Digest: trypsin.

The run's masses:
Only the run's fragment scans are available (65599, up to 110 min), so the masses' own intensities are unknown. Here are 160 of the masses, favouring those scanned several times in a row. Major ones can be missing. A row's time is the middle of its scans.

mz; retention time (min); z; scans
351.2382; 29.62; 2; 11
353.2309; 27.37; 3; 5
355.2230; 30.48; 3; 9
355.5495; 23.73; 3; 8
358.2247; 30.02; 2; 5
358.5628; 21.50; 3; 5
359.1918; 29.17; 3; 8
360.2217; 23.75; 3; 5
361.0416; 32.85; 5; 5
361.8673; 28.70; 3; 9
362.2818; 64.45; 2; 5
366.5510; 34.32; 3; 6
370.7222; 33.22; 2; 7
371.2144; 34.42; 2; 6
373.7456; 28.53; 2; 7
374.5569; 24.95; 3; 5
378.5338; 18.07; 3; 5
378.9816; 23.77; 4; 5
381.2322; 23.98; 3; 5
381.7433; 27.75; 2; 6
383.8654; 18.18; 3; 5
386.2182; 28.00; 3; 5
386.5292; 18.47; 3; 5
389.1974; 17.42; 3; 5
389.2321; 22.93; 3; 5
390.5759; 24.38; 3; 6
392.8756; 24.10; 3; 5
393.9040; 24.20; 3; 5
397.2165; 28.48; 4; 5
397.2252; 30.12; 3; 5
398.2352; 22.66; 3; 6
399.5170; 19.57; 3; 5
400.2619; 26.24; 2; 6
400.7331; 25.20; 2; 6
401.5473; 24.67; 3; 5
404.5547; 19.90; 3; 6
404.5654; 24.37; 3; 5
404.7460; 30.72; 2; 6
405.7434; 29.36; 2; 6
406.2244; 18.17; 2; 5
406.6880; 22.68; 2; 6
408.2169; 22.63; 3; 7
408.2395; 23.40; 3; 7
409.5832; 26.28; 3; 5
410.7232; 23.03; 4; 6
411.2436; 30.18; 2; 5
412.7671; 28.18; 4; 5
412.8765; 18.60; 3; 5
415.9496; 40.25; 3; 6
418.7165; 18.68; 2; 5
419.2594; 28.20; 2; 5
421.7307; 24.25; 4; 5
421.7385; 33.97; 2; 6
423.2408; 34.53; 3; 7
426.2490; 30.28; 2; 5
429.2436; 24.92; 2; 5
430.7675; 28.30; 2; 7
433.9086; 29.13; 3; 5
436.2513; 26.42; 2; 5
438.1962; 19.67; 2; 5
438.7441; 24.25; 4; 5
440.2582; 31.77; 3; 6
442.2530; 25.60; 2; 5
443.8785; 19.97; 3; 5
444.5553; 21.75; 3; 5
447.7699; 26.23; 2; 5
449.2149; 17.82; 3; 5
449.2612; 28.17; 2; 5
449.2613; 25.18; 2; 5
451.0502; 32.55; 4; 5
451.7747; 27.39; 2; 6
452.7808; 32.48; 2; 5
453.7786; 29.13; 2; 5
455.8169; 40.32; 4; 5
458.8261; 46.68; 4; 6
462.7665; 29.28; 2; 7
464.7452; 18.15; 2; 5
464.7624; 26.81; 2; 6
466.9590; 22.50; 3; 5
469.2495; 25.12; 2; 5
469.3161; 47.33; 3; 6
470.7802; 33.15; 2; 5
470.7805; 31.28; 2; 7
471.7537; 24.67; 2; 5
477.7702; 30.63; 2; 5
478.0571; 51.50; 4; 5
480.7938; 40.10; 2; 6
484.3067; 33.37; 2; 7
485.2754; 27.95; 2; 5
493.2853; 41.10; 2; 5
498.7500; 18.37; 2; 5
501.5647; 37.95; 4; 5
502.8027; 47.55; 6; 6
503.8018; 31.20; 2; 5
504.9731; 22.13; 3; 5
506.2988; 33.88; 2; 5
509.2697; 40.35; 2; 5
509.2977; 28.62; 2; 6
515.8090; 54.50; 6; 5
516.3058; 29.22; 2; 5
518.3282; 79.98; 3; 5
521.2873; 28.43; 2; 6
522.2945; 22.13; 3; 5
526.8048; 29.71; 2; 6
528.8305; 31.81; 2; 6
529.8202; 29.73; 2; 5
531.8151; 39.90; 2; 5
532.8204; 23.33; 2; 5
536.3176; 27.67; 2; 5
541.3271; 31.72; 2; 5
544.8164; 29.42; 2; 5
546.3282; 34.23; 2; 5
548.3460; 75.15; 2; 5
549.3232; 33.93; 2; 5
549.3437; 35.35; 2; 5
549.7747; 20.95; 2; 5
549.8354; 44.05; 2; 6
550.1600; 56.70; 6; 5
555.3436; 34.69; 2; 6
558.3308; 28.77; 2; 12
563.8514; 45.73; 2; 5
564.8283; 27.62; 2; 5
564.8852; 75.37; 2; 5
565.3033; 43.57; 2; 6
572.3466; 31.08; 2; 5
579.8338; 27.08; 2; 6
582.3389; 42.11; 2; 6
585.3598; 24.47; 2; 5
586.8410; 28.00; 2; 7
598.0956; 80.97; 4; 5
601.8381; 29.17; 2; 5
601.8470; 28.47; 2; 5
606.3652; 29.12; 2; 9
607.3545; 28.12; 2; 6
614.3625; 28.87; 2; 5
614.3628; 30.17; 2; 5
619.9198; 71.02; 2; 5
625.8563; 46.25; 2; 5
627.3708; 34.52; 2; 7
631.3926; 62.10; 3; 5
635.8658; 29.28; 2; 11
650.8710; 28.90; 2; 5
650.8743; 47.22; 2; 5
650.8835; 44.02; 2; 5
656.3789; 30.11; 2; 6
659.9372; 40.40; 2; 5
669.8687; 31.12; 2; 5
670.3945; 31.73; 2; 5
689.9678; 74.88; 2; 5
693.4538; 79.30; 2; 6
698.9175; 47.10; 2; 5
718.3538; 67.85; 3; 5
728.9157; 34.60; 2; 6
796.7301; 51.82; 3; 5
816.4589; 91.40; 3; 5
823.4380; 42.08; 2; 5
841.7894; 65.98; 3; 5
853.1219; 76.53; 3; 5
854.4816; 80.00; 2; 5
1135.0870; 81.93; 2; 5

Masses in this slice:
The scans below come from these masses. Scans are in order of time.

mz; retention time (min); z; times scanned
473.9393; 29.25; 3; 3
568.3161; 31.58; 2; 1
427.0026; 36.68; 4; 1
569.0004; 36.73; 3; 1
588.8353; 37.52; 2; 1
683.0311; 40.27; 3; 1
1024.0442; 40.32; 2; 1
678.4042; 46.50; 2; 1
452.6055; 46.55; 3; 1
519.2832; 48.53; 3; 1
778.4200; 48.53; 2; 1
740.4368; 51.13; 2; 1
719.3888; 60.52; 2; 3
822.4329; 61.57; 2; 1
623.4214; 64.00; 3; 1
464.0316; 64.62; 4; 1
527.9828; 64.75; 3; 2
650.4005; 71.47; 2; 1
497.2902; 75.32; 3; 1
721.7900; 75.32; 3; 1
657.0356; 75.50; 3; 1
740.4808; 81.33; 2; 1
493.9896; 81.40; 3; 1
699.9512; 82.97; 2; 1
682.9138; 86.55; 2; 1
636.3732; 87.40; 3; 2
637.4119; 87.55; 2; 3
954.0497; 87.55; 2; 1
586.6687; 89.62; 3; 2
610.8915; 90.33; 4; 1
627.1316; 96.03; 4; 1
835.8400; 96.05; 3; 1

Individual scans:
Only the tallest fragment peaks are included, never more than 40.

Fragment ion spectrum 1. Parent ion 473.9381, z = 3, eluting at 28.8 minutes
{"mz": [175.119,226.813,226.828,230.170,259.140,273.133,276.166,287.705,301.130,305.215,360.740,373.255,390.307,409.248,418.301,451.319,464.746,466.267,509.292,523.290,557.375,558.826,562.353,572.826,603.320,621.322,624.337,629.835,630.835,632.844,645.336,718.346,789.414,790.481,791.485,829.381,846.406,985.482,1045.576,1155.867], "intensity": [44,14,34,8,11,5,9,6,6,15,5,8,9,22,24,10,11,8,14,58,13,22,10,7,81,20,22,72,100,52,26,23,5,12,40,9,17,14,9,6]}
Potential peptides:
1. [TMTpro]-IRQN[Deamidated]GGNVTR, probability 0.99
Annotated peaks: 175.119 [y1], 259.140 [y2-NH3], 276.166 [y2], 287.705 [b2^2], 305.215 [tag ion], 390.307 [a1], 409.248 [b4^2], 418.301 [b1], 466.267 [b6^2], 523.290 [b7^2], 557.375 [b2-NH3], 572.826 [b8^2], 603.320 [y6], 718.346 [y7], 829.381 [y8-NH3], 846.406 [y8], 985.482 [y9-NH3], 1045.576 [b7]

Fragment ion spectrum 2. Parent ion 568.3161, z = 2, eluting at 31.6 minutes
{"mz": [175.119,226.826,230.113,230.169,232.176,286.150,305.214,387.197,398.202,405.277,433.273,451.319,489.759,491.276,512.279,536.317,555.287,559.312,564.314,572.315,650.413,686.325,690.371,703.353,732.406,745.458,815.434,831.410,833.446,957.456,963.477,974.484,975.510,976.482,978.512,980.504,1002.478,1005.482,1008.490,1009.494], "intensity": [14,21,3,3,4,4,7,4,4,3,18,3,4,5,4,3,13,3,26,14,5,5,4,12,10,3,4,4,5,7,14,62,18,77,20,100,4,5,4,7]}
Potential peptides:
1. [TMTpro]-QMPATQR, probability 0.85
2. other, probability 0.15
Annotated peaks: 175.119 [y1], 286.150 [y2-NH3], 305.214 [tag ion], 387.197 [y3-NH3], 398.202 [PATQ internal], 405.277 [a1], 433.273 [b1], 536.317 [a2], 555.287 [y5-NH3], 559.312 [precursor-H2O^2], 564.314 [b2], 572.315 [y5], 686.325 [y6-NH3], 703.353 [y6], 732.406 [b4], 815.434 [b5-H2O], 833.446 [b5]

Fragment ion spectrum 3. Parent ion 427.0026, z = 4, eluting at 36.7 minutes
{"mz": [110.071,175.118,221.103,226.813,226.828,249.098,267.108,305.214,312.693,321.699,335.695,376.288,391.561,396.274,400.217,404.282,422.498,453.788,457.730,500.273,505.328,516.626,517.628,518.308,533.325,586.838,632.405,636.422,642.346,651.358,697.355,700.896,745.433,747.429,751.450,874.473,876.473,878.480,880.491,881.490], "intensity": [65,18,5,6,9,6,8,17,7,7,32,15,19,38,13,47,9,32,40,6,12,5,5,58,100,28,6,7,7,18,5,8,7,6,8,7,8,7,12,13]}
Potential peptides:
1. [TMTpro]-VEHEDIAK[TMTpro]R, probability 0.99
Annotated peaks: 110.071 [imm H], 175.118 [y1], 249.098 [EH-H2O internal], 267.108 [EH internal], 305.214 [tag ion], 335.695 [b3^2], 376.288 [a1], 391.561 [y7^3], 396.274 [y4^2], 400.217 [b4^2], 404.282 [b1], 422.498 [precursor-H2O^4], 453.788 [y5^2], 457.730 [b5^2], 505.328 [a2], 518.308 [y6^2], 533.325 [b2], 586.838 [y7^2], 651.358 [y8^2]

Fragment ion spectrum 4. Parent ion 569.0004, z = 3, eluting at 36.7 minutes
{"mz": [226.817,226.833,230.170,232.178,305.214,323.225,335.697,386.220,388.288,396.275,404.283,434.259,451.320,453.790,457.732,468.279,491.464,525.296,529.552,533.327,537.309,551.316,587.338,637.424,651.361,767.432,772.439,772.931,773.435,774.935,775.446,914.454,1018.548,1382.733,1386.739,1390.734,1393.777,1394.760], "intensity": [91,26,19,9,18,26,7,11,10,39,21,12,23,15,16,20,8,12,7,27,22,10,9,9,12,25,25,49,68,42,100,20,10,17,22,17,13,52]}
Same neutral mass as scan 3, in a different charge state and at about the same time. Recurring here: that scan's b1, b2, b3^2, b5^2, y4^2, y5^2 and y8^2.
Potential peptides:
1. [TMTpro]-VEHEDIAK[TMTpro]R, probability 0.98
Annotated peaks: 305.214 [tag ion], 335.697 [b3^2], 396.275 [y4^2], 404.283 [b1], 453.790 [y5^2], 457.732 [b5^2], 533.327 [b2], 651.361 [y8^2], 914.454 [b5]

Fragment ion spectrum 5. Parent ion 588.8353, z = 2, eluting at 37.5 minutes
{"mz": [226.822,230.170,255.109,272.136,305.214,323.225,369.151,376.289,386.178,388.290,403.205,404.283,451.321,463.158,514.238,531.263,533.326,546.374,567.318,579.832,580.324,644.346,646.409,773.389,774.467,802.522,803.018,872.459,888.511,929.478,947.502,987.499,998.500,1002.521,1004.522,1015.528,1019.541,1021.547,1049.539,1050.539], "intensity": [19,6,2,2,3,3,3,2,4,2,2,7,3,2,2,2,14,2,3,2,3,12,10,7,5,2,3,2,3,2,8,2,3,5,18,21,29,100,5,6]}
Potential peptides:
1. [TMTpro]-VEIQNNR, probability 0.99
Annotated peaks: 272.136 [y2-NH3], 305.214 [tag ion], 376.289 [a1], 386.178 [y3-NH3], 403.205 [y3], 404.283 [b1], 514.238 [y4-NH3], 531.263 [y4], 533.326 [b2], 579.832 [precursor-H2O^2], 580.324 [precursor-NH3^2], 644.346 [y5], 646.409 [b3], 773.389 [y6], 774.467 [b4], 888.511 [b5]

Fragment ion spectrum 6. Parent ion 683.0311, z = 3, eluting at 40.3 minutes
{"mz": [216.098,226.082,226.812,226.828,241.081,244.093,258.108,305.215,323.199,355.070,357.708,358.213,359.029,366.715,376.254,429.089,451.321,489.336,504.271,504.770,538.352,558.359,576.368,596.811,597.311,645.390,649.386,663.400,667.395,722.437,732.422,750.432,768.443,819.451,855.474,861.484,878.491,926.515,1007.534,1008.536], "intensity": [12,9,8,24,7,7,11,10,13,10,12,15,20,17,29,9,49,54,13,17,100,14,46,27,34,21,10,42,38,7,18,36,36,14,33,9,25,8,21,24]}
Potential peptides:
1. [TMTpro]-AISSSQENASTESK[TMTpro], probability 0.99
Annotated peaks: 216.098 [SQ internal], 226.082 [EN-H2O internal], 244.093 [EN internal], 258.108 [QE internal], 305.215 [tag ion], 376.254 [b1], 451.321 [y1], 489.336 [b2], 538.352 [y2], 558.359 [b3-H2O], 576.368 [b3], 645.390 [b4-H2O], 649.386 [y3-H2O], 663.400 [b4], 667.395 [y3], 722.437 [a5], 732.422 [b5-H2O], 750.432 [b5], 768.443 [y4], 855.474 [y5], 878.491 [b6], 926.515 [y6], 1007.534 [b7], 1008.536 [b7 13C]

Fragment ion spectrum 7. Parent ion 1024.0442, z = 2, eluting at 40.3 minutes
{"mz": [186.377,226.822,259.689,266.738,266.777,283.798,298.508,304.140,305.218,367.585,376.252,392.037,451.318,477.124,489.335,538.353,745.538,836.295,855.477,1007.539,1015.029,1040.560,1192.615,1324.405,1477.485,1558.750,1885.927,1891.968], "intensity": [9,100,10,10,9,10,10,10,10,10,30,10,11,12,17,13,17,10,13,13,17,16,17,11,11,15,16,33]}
Same neutral mass as scan 6, at another charge and at about the same time. Recurring here: that scan's b1, b2, b7, y1, y2 and y5.
Potential peptides:
1. [TMTpro]-AISSSQENASTESK[TMTpro], probability 0.90
Annotated peaks: 376.252 [b1], 451.318 [y1], 489.335 [b2], 538.353 [y2], 855.477 [y5], 1007.539 [b7], 1015.029 [precursor-H2O^2], 1040.560 [y7], 1192.615 [b9], 1558.750 [y12]

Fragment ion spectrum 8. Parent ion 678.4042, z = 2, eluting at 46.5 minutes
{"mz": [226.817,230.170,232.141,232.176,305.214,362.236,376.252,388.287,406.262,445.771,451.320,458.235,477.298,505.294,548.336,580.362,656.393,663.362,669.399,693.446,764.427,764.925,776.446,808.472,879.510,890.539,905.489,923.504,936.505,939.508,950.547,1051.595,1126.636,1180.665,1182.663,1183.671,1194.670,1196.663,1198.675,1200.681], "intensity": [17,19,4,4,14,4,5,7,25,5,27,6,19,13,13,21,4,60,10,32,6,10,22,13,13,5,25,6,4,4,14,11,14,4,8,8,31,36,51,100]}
Potential peptides:
1. [TMTpro]-TAADIEK[TMTpro], probability 0.99
Annotated peaks: 305.214 [tag ion], 406.262 [b1], 451.320 [y1], 477.298 [b2], 548.336 [b3], 580.362 [y2], 663.362 [b4], 669.399 [precursor-H2O^2], 693.446 [y3], 776.446 [b5], 808.472 [y4], 879.510 [y5], 905.489 [b6], 950.547 [y6]

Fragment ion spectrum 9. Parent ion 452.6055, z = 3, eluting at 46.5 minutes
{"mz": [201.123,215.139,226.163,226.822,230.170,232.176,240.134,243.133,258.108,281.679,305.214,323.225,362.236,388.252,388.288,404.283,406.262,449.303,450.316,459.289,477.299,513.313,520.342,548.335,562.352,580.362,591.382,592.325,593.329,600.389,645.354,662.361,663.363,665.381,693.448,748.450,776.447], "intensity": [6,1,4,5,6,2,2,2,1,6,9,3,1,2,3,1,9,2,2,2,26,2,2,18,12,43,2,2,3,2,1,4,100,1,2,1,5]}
The same neutral mass as scan 8, in a different charge state and at about the same time. Recurring here: scan 8's b1, b2, b3, b4, b5, y2 and y3.
Potential peptides:
1. [TMTpro]-TAADIEK[TMTpro], probability 0.99
Annotated peaks: 215.139 [IE-CO internal], 226.163 [y1^2], 243.133 [IE internal], 258.108 [AAD internal], 281.679 [y2-H2O^2], 305.214 [tag ion], 406.262 [b1], 449.303 [a2], 459.289 [b2-H2O], 477.299 [b2], 520.342 [a3], 548.335 [b3], 562.352 [y2-H2O], 580.362 [y2], 645.354 [b4-H2O], 663.363 [b4], 693.448 [y3], 748.450 [a5], 776.447 [b5]

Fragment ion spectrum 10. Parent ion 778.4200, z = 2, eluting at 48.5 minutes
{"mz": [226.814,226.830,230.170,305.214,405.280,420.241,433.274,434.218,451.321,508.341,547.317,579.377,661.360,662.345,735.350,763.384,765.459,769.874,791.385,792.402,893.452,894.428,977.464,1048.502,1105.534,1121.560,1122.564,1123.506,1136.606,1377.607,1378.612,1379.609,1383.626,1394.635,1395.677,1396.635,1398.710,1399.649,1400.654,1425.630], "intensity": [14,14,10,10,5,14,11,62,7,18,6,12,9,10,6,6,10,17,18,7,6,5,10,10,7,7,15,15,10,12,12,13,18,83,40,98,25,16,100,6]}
Potential peptides:
1. [TMTpro]-DGGQEWAGK[TMTpro], probability 0.99
Annotated peaks: 305.214 [tag ion], 420.241 [b1], 451.321 [y1], 508.341 [y2], 579.377 [y3], 662.345 [b4], 765.459 [y4], 791.385 [b5], 977.464 [b6], 1048.502 [b7], 1105.534 [b8], 1136.606 [y8]
Likely co-fragmented peptide: [TMTpro]-QNNMTLDQMR (2+), giving 434.218 [y3], 547.317 [b2], 661.360 [b3], 792.402 [b4], 893.452 [b5], 1121.560 [b7]

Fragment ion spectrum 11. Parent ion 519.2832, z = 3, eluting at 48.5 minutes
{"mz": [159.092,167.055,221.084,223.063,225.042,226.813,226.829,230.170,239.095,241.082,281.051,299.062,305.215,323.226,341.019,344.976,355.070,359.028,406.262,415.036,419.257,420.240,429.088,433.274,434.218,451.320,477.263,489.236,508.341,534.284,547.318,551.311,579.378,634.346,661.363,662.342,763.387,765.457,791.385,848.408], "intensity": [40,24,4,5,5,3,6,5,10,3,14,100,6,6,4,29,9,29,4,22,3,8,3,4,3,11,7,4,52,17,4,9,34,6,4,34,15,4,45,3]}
The same neutral mass as scan 10, at another charge and at about the same time. Recurring here: scan 10's b1, b4, b5, y1, y2, y3 and y4.
Potential peptides:
1. [TMTpro]-DGGQEWAGK[TMTpro], probability 0.99
Annotated peaks: 159.092 [imm W], 305.215 [tag ion], 420.240 [b1], 451.320 [y1], 477.263 [b2], 508.341 [y2], 534.284 [b3], 579.378 [y3], 634.346 [a4], 662.342 [b4], 763.387 [a5], 765.457 [y4], 791.385 [b5]

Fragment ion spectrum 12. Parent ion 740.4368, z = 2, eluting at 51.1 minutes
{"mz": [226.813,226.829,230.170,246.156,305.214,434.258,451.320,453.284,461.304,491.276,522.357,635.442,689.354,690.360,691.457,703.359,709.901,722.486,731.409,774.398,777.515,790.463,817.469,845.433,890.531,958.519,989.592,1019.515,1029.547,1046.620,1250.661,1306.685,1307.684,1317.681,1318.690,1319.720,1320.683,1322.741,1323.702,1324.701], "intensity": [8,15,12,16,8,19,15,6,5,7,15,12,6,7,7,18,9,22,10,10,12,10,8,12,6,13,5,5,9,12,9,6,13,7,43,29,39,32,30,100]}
Potential peptides:
1. [TMTpro]-EGPDAALAK[TMTpro], probability 0.99
Annotated peaks: 305.214 [tag ion], 434.258 [b1], 451.320 [y1], 491.276 [b2], 522.357 [y2], 635.442 [y3], 703.359 [b4], 774.398 [b5], 777.515 [y5], 845.433 [b6], 958.519 [b7], 989.592 [y7], 1029.547 [b8], 1046.620 [y8]

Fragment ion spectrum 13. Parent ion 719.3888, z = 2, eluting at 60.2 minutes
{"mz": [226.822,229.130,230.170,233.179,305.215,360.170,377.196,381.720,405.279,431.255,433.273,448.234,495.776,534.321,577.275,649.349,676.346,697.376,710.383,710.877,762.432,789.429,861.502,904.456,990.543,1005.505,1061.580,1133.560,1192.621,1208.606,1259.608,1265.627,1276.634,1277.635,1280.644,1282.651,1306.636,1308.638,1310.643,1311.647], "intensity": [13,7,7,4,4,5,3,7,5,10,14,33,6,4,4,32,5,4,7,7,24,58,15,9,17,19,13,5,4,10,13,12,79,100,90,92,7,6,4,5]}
Potential peptides:
1. [TMTpro]-QTDLVEAMAR, probability 0.99
Annotated peaks: 229.130 [y2-NH3], 305.215 [tag ion], 360.170 [y3-NH3], 377.196 [y3], 405.279 [a1], 433.273 [b1], 448.234 [y4], 534.321 [b2], 577.275 [y5], 649.349 [b3], 676.346 [y6], 710.383 [precursor-H2O^2], 710.877 [precursor-NH3^2], 762.432 [b4], 789.429 [y7], 861.502 [b5], 904.456 [y8], 990.543 [b6], 1005.505 [y9], 1061.580 [b7], 1192.621 [b8]

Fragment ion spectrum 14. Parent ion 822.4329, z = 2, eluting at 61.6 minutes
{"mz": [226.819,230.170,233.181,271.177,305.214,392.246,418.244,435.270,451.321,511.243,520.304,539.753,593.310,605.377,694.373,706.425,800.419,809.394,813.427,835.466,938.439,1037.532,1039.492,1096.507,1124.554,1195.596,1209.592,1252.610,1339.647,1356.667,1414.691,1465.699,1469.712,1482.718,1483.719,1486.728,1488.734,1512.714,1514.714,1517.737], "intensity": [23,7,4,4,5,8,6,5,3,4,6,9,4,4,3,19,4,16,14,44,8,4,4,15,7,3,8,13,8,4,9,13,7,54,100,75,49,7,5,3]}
Potential peptides:
1. [TMTpro]-SGASSDETGIFLR, probability 0.99
Annotated peaks: 271.177 [y2-NH3], 305.214 [tag ion], 392.246 [b1], 418.244 [y7^2], 435.270 [y3], 520.304 [b3], 605.377 [y5], 694.373 [b5], 706.425 [y6], 809.394 [b6], 813.427 [precursor-H2O^2], 835.466 [y7], 938.439 [b7], 1037.532 [y9], 1039.492 [b8], 1096.507 [b9], 1124.554 [y10], 1195.596 [y11], 1209.592 [b10], 1252.610 [y12], 1356.667 [b11]

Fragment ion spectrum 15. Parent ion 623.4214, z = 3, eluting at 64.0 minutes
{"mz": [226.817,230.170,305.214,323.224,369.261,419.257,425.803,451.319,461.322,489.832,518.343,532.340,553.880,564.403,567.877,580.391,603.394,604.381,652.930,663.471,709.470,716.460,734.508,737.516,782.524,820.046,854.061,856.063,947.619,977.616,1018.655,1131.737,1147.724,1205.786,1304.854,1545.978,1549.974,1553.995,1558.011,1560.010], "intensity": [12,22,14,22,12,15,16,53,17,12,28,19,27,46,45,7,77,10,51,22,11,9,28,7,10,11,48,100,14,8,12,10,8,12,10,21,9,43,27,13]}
Potential peptides:
1. [TMTpro]-K[TMTpro]LAGGVAVIK[TMTpro], probability 0.99
Annotated peaks: 305.214 [tag ion], 369.261 [b1^2], 425.803 [b2^2], 451.319 [y1], 461.322 [b3^2], 489.832 [b4^2], 518.343 [b5^2], 564.403 [y2], 567.877 [b6^2], 603.394 [b7^2], 652.930 [b8^2], 663.471 [y3], 709.470 [b9^2], 734.508 [y4], 737.516 [b1], 947.619 [y7], 1018.655 [y8], 1131.737 [y9], 1205.786 [b7], 1304.854 [b8]

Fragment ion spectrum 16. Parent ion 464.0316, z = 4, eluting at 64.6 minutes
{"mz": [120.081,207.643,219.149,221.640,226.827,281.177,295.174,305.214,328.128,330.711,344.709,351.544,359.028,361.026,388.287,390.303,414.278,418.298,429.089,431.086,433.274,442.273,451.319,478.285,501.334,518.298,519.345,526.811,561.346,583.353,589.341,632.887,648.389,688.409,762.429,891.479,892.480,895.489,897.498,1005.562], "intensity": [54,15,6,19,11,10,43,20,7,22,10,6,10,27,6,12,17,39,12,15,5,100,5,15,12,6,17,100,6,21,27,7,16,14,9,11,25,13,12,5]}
Potential peptides:
1. [TMTpro]-HFVIPFSNK[TMTpro]R, probability 0.99
Annotated peaks: 120.081 [imm F], 221.640 [b1^2], 295.174 [b2^2], 305.214 [tag ion], 344.709 [b3^2], 351.544 [y6^3], 414.278 [a1], 442.273 [b1], 478.285 [y5^2], 518.298 [y6-NH3^2], 526.811 [y6^2], 561.346 [a2], 583.353 [y7^2], 589.341 [b2], 632.887 [y8^2], 688.409 [b3]

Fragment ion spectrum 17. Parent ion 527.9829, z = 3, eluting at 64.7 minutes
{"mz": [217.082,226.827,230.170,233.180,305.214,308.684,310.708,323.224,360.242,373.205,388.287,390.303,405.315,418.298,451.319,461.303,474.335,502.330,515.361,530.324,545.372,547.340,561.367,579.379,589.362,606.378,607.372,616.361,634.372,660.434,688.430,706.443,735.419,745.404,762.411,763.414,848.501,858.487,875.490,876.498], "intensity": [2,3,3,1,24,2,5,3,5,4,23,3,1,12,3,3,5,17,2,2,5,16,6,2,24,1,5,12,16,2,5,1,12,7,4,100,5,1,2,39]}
Potential peptides:
1. [TMTpro]-IESELVSS[Dehydrated]K[TMTpro], probability 0.70
2. [TMTpro]-IESELVS[Dehydrated]SK[TMTpro], probability 0.20
The peaks do not settle the modification site.
Annotated peaks for the first candidate: 217.082 [ES internal], 305.214 [tag ion], 390.303 [a1], 418.298 [b1], 451.319 [y1], 502.330 [y2-H2O], 547.340 [b2], 589.362 [y3-H2O], 606.378 [a3], 607.372 [y3], 616.361 [b3-H2O], 634.372 [b3], 688.430 [y4-H2O], 706.443 [y4], 735.419 [a4], 745.404 [b4-H2O], 763.414 [b4], 848.501 [a5], 858.487 [b5-H2O], 876.498 [b5]

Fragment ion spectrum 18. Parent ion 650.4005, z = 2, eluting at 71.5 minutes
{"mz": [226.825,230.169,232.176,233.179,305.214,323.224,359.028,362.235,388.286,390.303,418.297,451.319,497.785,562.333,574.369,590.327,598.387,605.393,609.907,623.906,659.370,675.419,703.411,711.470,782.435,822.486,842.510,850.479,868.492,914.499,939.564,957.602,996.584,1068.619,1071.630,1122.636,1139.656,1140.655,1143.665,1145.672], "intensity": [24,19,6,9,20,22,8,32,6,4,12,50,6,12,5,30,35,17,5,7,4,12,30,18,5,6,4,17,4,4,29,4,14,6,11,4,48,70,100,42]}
Potential peptides: unassigned

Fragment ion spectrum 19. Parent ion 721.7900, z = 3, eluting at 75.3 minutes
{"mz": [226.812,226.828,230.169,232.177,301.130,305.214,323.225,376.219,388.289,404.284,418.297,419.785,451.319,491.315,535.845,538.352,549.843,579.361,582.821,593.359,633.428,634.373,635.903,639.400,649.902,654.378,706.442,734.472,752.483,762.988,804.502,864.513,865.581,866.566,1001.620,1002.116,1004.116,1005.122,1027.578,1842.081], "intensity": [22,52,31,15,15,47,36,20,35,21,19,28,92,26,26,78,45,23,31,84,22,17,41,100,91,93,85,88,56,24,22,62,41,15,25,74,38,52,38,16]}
Potential peptides:
1. [TMTpro]-K[TMTpro]TPYSILLTSK[TMTpro], probability 0.99
Annotated peaks: 305.214 [tag ion], 419.785 [b2^2], 451.319 [y1], 538.352 [y2], 549.843 [b4^2], 593.359 [b5^2], 639.400 [y3], 649.902 [b6^2], 706.442 [b7^2], 734.472 [y4-H2O], 752.483 [y4], 762.988 [b8^2], 804.502 [b9-H2O^2]

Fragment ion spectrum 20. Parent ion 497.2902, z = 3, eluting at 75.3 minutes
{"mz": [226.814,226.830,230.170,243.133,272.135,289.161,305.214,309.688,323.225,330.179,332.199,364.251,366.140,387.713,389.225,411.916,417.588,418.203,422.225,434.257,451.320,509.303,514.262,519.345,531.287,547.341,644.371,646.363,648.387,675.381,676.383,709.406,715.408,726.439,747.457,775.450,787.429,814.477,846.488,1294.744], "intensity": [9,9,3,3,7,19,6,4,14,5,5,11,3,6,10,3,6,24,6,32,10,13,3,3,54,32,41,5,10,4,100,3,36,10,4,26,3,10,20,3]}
Potential peptides:
1. [TMTpro]-ELEVALLENR, probability 0.99
Annotated peaks: 243.133 [LE internal], 272.135 [y2-NH3], 289.161 [y2], 305.214 [tag ion], 418.203 [y3], 434.257 [b1], 514.262 [y4-NH3], 519.345 [a2], 531.287 [y4], 547.341 [b2], 644.371 [y5], 648.387 [a3], 676.383 [b3], 715.408 [y6], 747.457 [a4], 775.450 [b4], 814.477 [y7], 846.488 [b5]

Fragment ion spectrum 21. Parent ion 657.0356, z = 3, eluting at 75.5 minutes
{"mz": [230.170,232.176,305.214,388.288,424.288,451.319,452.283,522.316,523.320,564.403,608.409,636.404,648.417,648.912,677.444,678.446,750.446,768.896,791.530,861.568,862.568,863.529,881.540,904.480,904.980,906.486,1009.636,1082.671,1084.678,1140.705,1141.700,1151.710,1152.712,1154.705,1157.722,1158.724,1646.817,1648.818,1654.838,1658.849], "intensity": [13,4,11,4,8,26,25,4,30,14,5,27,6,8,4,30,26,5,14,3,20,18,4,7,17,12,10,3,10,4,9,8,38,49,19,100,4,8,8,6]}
Potential peptides:
1. [TMTpro]-SYGFVGWNFRK[TMTpro], probability 0.60
2. [TMTpro]-FRDEVRPRFGVMR, probability 0.05
3. other, probability 0.35
The fragments do not clearly separate these candidates.
Annotated peaks for the first candidate: 305.214 [tag ion], 451.319 [y1]

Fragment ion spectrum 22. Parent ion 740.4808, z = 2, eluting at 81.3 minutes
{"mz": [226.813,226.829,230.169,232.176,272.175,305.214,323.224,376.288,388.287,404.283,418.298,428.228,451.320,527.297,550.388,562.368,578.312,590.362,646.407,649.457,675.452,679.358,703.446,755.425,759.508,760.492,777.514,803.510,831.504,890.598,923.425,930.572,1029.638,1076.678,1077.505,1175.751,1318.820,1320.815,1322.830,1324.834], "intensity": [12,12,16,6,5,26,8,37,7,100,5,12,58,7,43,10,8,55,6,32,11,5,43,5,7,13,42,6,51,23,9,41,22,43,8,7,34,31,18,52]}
Potential peptides:
1. [TMTpro]-VWIQVVK[TMTpro], probability 0.99
Annotated peaks: 305.214 [tag ion], 376.288 [a1], 404.283 [b1], 428.228 [WIQ internal], 451.320 [y1], 527.297 [WIQV internal], 550.388 [y2], 562.368 [a2], 590.362 [b2], 649.457 [y3], 675.452 [a3], 703.446 [b3], 759.508 [y4-H2O], 760.492 [y4-NH3], 777.514 [y4], 803.510 [a4], 831.504 [b4], 890.598 [y5], 930.572 [b5], 1029.638 [b6], 1076.678 [y6]

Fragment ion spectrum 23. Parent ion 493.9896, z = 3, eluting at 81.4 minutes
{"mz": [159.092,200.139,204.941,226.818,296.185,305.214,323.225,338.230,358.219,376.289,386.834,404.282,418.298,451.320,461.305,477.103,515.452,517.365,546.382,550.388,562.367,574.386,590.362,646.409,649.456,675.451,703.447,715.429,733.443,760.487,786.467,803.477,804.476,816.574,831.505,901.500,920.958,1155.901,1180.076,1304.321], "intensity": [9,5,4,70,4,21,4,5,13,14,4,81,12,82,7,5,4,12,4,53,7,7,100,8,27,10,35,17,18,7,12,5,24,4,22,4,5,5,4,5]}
Same neutral mass as scan 22, in a different charge state and at about the same time. The peaks in common include that scan's b1, b2, b3, b4, y1, y2 and y3.
Potential peptides:
1. [TMTpro]-VWIQVVK[TMTpro], probability 0.98
Annotated peaks: 159.092 [imm W], 305.214 [tag ion], 376.289 [a1], 404.282 [b1], 451.320 [y1], 550.388 [y2], 562.367 [a2], 590.362 [b2], 649.456 [y3], 675.451 [a3], 703.447 [b3], 760.487 [y4-NH3], 831.505 [b4]

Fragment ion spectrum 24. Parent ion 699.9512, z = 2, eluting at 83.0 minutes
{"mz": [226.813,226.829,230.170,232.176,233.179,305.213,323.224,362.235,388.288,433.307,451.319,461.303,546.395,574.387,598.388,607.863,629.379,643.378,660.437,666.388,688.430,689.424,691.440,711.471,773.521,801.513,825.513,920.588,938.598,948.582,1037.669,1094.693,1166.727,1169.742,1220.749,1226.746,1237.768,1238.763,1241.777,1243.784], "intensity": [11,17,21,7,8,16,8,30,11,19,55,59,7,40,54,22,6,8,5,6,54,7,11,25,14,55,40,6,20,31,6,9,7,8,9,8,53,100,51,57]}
Potential peptides:
1. [TMTpro]-GVINLFK[TMTpro], probability 0.99
Annotated peaks: 305.213 [tag ion], 362.235 [b1], 433.307 [a2], 451.319 [y1], 461.303 [b2], 546.395 [a3], 574.387 [b3], 598.388 [y2], 660.437 [a4], 688.430 [b4], 691.440 [precursor-NH3^2], 711.471 [y3], 773.521 [a5], 801.513 [b5], 825.513 [y4], 920.588 [a6], 938.598 [y5], 948.582 [b6], 1037.669 [y6]

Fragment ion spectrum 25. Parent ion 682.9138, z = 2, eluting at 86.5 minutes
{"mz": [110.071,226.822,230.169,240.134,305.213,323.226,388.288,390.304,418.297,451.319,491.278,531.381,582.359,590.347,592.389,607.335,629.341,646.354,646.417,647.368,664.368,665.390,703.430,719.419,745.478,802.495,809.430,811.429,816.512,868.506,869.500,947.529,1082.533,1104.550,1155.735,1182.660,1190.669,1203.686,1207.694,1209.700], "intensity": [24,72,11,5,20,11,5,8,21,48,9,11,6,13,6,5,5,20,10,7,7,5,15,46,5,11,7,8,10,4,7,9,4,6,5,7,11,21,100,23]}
Potential peptides:
1. [TMTpro]-LLDLGVAGFR, probability 0.70
2. other, probability 0.30
Annotated peaks: 305.213 [tag ion], 390.304 [a1], 418.297 [b1], 531.381 [b2], 719.419 [y7], 816.512 [b5], 947.529 [y9]

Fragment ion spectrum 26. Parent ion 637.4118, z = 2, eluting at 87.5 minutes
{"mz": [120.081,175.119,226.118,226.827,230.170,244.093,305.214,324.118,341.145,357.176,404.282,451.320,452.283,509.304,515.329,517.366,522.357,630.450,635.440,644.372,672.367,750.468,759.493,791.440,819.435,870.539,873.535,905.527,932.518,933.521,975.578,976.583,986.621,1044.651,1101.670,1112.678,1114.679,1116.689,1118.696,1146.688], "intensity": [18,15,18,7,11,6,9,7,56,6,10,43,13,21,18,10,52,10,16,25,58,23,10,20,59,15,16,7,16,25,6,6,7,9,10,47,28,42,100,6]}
Potential peptides:
1. [TMTpro]-VLLENLLR, probability 0.99
Annotated peaks: 175.119 [y1], 305.214 [tag ion], 404.282 [b1], 515.329 [y4], 517.366 [b2], 630.450 [b3], 644.372 [y5], 759.493 [b4], 870.539 [y7], 873.535 [b5], 986.621 [b6]

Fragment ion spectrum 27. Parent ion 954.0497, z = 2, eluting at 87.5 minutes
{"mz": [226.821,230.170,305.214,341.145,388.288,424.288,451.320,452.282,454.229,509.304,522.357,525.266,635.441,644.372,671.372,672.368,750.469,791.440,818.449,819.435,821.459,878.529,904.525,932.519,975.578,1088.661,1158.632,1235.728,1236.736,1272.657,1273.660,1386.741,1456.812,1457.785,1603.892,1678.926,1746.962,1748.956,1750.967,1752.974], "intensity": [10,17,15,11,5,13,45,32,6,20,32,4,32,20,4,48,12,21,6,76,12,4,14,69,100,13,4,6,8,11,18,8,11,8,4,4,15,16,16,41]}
Potential peptides:
1. [TMTpro]-FGYFLPQDLAK[TMTpro], probability 0.99
Annotated peaks: 305.214 [tag ion], 341.145 [PQD internal], 424.288 [a1], 451.320 [y1], 452.282 [b1], 454.229 [LPQD internal], 509.304 [b2], 522.357 [y2], 525.266 [PQDLA internal], 635.441 [y3], 644.372 [a3], 672.368 [b3], 750.469 [y4], 791.440 [a4], 819.435 [b4], 878.529 [y5], 904.525 [a5], 932.519 [b5], 975.578 [y6], 1088.661 [y7], 1235.728 [y8], 1236.736 [y8 13C], 1272.657 [b8]

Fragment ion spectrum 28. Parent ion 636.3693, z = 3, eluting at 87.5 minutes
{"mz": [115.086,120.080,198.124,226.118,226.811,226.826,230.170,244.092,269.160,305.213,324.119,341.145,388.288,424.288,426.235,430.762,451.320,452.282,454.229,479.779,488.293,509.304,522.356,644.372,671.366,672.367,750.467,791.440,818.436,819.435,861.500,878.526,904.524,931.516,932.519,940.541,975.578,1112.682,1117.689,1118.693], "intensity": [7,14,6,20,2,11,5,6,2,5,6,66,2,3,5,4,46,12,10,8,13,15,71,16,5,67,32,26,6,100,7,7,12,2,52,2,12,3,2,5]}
Same neutral mass as scan 27, in a different charge state and at about the same time. Recurring here: that scan's b3, b4, b5, y1, y2, y4, y5 and y6.
Potential peptides:
1. [TMTpro]-FGYFLPQDLAK[TMTpro], probability 0.99
Annotated peaks: 120.080 [imm F], 198.124 [PQ-CO internal], 226.118 [PQ internal], 244.092 [QD internal], 305.213 [tag ion], 341.145 [PQD internal], 424.288 [a1], 430.762 [y5-H2O^2], 451.320 [y1], 452.282 [b1], 454.229 [LPQD internal], 479.779 [y6-NH3^2], 488.293 [y6^2], 509.304 [b2], 522.356 [y2], 644.372 [a3], 672.367 [b3], 750.467 [y4], 791.440 [a4], 819.435 [b4], 861.500 [y5-NH3], 878.526 [y5], 904.524 [a5], 932.519 [b5], 975.578 [y6]

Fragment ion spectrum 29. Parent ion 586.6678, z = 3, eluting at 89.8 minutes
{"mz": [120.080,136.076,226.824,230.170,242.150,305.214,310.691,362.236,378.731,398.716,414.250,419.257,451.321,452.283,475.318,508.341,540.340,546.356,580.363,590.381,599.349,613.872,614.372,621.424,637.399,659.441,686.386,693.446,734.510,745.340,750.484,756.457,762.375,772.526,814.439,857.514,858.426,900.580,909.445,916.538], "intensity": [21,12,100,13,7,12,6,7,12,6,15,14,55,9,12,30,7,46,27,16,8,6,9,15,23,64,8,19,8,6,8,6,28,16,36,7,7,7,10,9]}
Potential peptides:
1. [TMTpro]-NPMDFVLWK[TMTpro], probability 0.95
Annotated peaks: 120.080 [imm F], 305.214 [tag ion], 310.691 [y2-NH3^2], 419.257 [b1], 451.321 [y1], 637.399 [y2], 750.484 [y3], 762.375 [b4], 909.445 [b5]

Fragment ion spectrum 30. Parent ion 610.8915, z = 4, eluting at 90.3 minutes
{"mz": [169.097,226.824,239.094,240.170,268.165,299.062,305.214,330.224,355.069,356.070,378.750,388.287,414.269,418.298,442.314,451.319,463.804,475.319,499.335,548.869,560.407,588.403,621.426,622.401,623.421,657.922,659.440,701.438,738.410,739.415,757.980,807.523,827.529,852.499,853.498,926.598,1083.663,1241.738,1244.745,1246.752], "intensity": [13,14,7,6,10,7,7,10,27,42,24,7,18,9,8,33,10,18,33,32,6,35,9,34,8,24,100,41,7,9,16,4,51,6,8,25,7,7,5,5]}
Potential peptides:
1. [TMTpro]-LGIAPAVISAFVNK[TMTpro]K[TMTpro], probability 0.99
Annotated peaks: 169.097 [AP internal], 268.165 [PAV internal], 305.214 [tag ion], 418.298 [b1], 442.314 [y2^2], 451.319 [y1], 475.319 [b2], 499.335 [y3^2], 548.869 [y4^2], 560.407 [a3], 588.403 [b3], 622.401 [y5^2], 657.922 [y6^2], 659.440 [b4], 701.438 [y7^2], 757.980 [y8^2], 827.529 [b6], 926.598 [b7]

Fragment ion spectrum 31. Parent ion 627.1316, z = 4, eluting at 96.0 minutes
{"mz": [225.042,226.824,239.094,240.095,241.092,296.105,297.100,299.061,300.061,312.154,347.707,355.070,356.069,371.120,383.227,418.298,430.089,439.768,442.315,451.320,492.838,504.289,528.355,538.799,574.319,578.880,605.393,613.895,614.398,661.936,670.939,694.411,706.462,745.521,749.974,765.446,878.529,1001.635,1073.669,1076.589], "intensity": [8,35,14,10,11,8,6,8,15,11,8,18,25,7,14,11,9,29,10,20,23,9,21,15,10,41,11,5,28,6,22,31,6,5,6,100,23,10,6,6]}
Potential peptides:
1. [TMTpro]-IFEALESALATATK[TMTpro]K[TMTpro], probability 0.99
Annotated peaks: 418.298 [b1], 442.315 [y2^2], 451.320 [y1], 492.838 [y3^2], 528.355 [y4^2], 578.880 [y5^2], 605.393 [y6-H2O^2], 614.398 [y6^2], 661.936 [y7-H2O^2], 670.939 [y7^2], 694.411 [b3], 706.462 [y8^2], 749.974 [y9^2], 765.446 [b4], 878.529 [b5], 1076.589 [b7-H2O]

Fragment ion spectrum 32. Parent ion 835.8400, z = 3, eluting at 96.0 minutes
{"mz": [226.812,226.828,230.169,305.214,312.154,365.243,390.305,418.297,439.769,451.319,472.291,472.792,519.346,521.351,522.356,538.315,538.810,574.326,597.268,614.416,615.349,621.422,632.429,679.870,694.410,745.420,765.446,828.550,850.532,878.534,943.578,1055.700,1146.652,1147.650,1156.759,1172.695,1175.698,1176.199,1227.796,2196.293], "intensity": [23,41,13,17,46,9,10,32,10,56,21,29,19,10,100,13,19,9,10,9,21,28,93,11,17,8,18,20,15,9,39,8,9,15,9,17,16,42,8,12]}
The same neutral mass as scan 31, in a different charge state and at about the same time. The peaks in common include that scan's b1, b3, b4, b5 and y1.
Potential peptides:
1. [TMTpro]-IFEALESALATATK[TMTpro]K[TMTpro], probability 0.99
Annotated peaks: 305.214 [tag ion], 390.305 [a1], 418.297 [b1], 451.319 [y1], 519.346 [y4-H2O^2], 694.410 [b3], 765.446 [b4], 878.534 [b5], 1055.700 [y4], 1147.650 [b8-H2O], 1156.759 [y5], 1227.796 [y6]
Likely co-fragmented peptide: [TMTpro]-LTIPVDMATEFMTQVAK[TMTpro] (3+), giving 522.356 [y2], 621.422 [y3], 632.429 [b3], 828.550 [b5], 850.532 [y5], 943.578 [b6]

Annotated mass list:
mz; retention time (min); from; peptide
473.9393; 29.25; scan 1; [TMTpro]-IRQN[Deamidated]GGNVTR
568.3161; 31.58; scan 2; [TMTpro]-QMPATQR
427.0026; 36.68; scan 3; [TMTpro]-VEHEDIAK[TMTpro]R
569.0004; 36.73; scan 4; [TMTpro]-VEHEDIAK[TMTpro]R
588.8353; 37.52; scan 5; [TMTpro]-VEIQNNR
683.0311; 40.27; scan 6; [TMTpro]-AISSSQENASTESK[TMTpro]
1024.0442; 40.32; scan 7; [TMTpro]-AISSSQENASTESK[TMTpro]
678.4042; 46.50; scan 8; [TMTpro]-TAADIEK[TMTpro]
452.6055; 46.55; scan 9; [TMTpro]-TAADIEK[TMTpro]
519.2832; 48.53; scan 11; [TMTpro]-DGGQEWAGK[TMTpro]
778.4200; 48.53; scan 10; [TMTpro]-DGGQEWAGK[TMTpro]
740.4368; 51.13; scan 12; [TMTpro]-EGPDAALAK[TMTpro]
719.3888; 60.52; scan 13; [TMTpro]-QTDLVEAMAR
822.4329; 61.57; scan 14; [TMTpro]-SGASSDETGIFLR
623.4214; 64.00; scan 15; [TMTpro]-K[TMTpro]LAGGVAVIK[TMTpro]
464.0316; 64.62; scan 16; [TMTpro]-HFVIPFSNK[TMTpro]R
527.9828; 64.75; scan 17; [TMTpro]-IESELVSS[Dehydrated]K[TMTpro] (site uncertain)
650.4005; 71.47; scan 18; unknown
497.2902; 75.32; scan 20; [TMTpro]-ELEVALLENR
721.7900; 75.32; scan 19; [TMTpro]-K[TMTpro]TPYSILLTSK[TMTpro]
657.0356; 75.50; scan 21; [TMTpro]-SYGFVGWNFRK[TMTpro] (uncertain)
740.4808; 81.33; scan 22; [TMTpro]-VWIQVVK[TMTpro]
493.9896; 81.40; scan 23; [TMTpro]-VWIQVVK[TMTpro]
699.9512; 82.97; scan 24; [TMTpro]-GVINLFK[TMTpro]
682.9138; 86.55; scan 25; [TMTpro]-LLDLGVAGFR (uncertain)
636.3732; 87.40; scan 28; [TMTpro]-FGYFLPQDLAK[TMTpro]
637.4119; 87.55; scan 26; [TMTpro]-VLLENLLR
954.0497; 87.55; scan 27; [TMTpro]-FGYFLPQDLAK[TMTpro]
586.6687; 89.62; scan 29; [TMTpro]-NPMDFVLWK[TMTpro]
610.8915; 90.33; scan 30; [TMTpro]-LGIAPAVISAFVNK[TMTpro]K[TMTpro]
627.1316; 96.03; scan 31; [TMTpro]-IFEALESALATATK[TMTpro]K[TMTpro]
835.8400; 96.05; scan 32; [TMTpro]-IFEALESALATATK[TMTpro]K[TMTpro]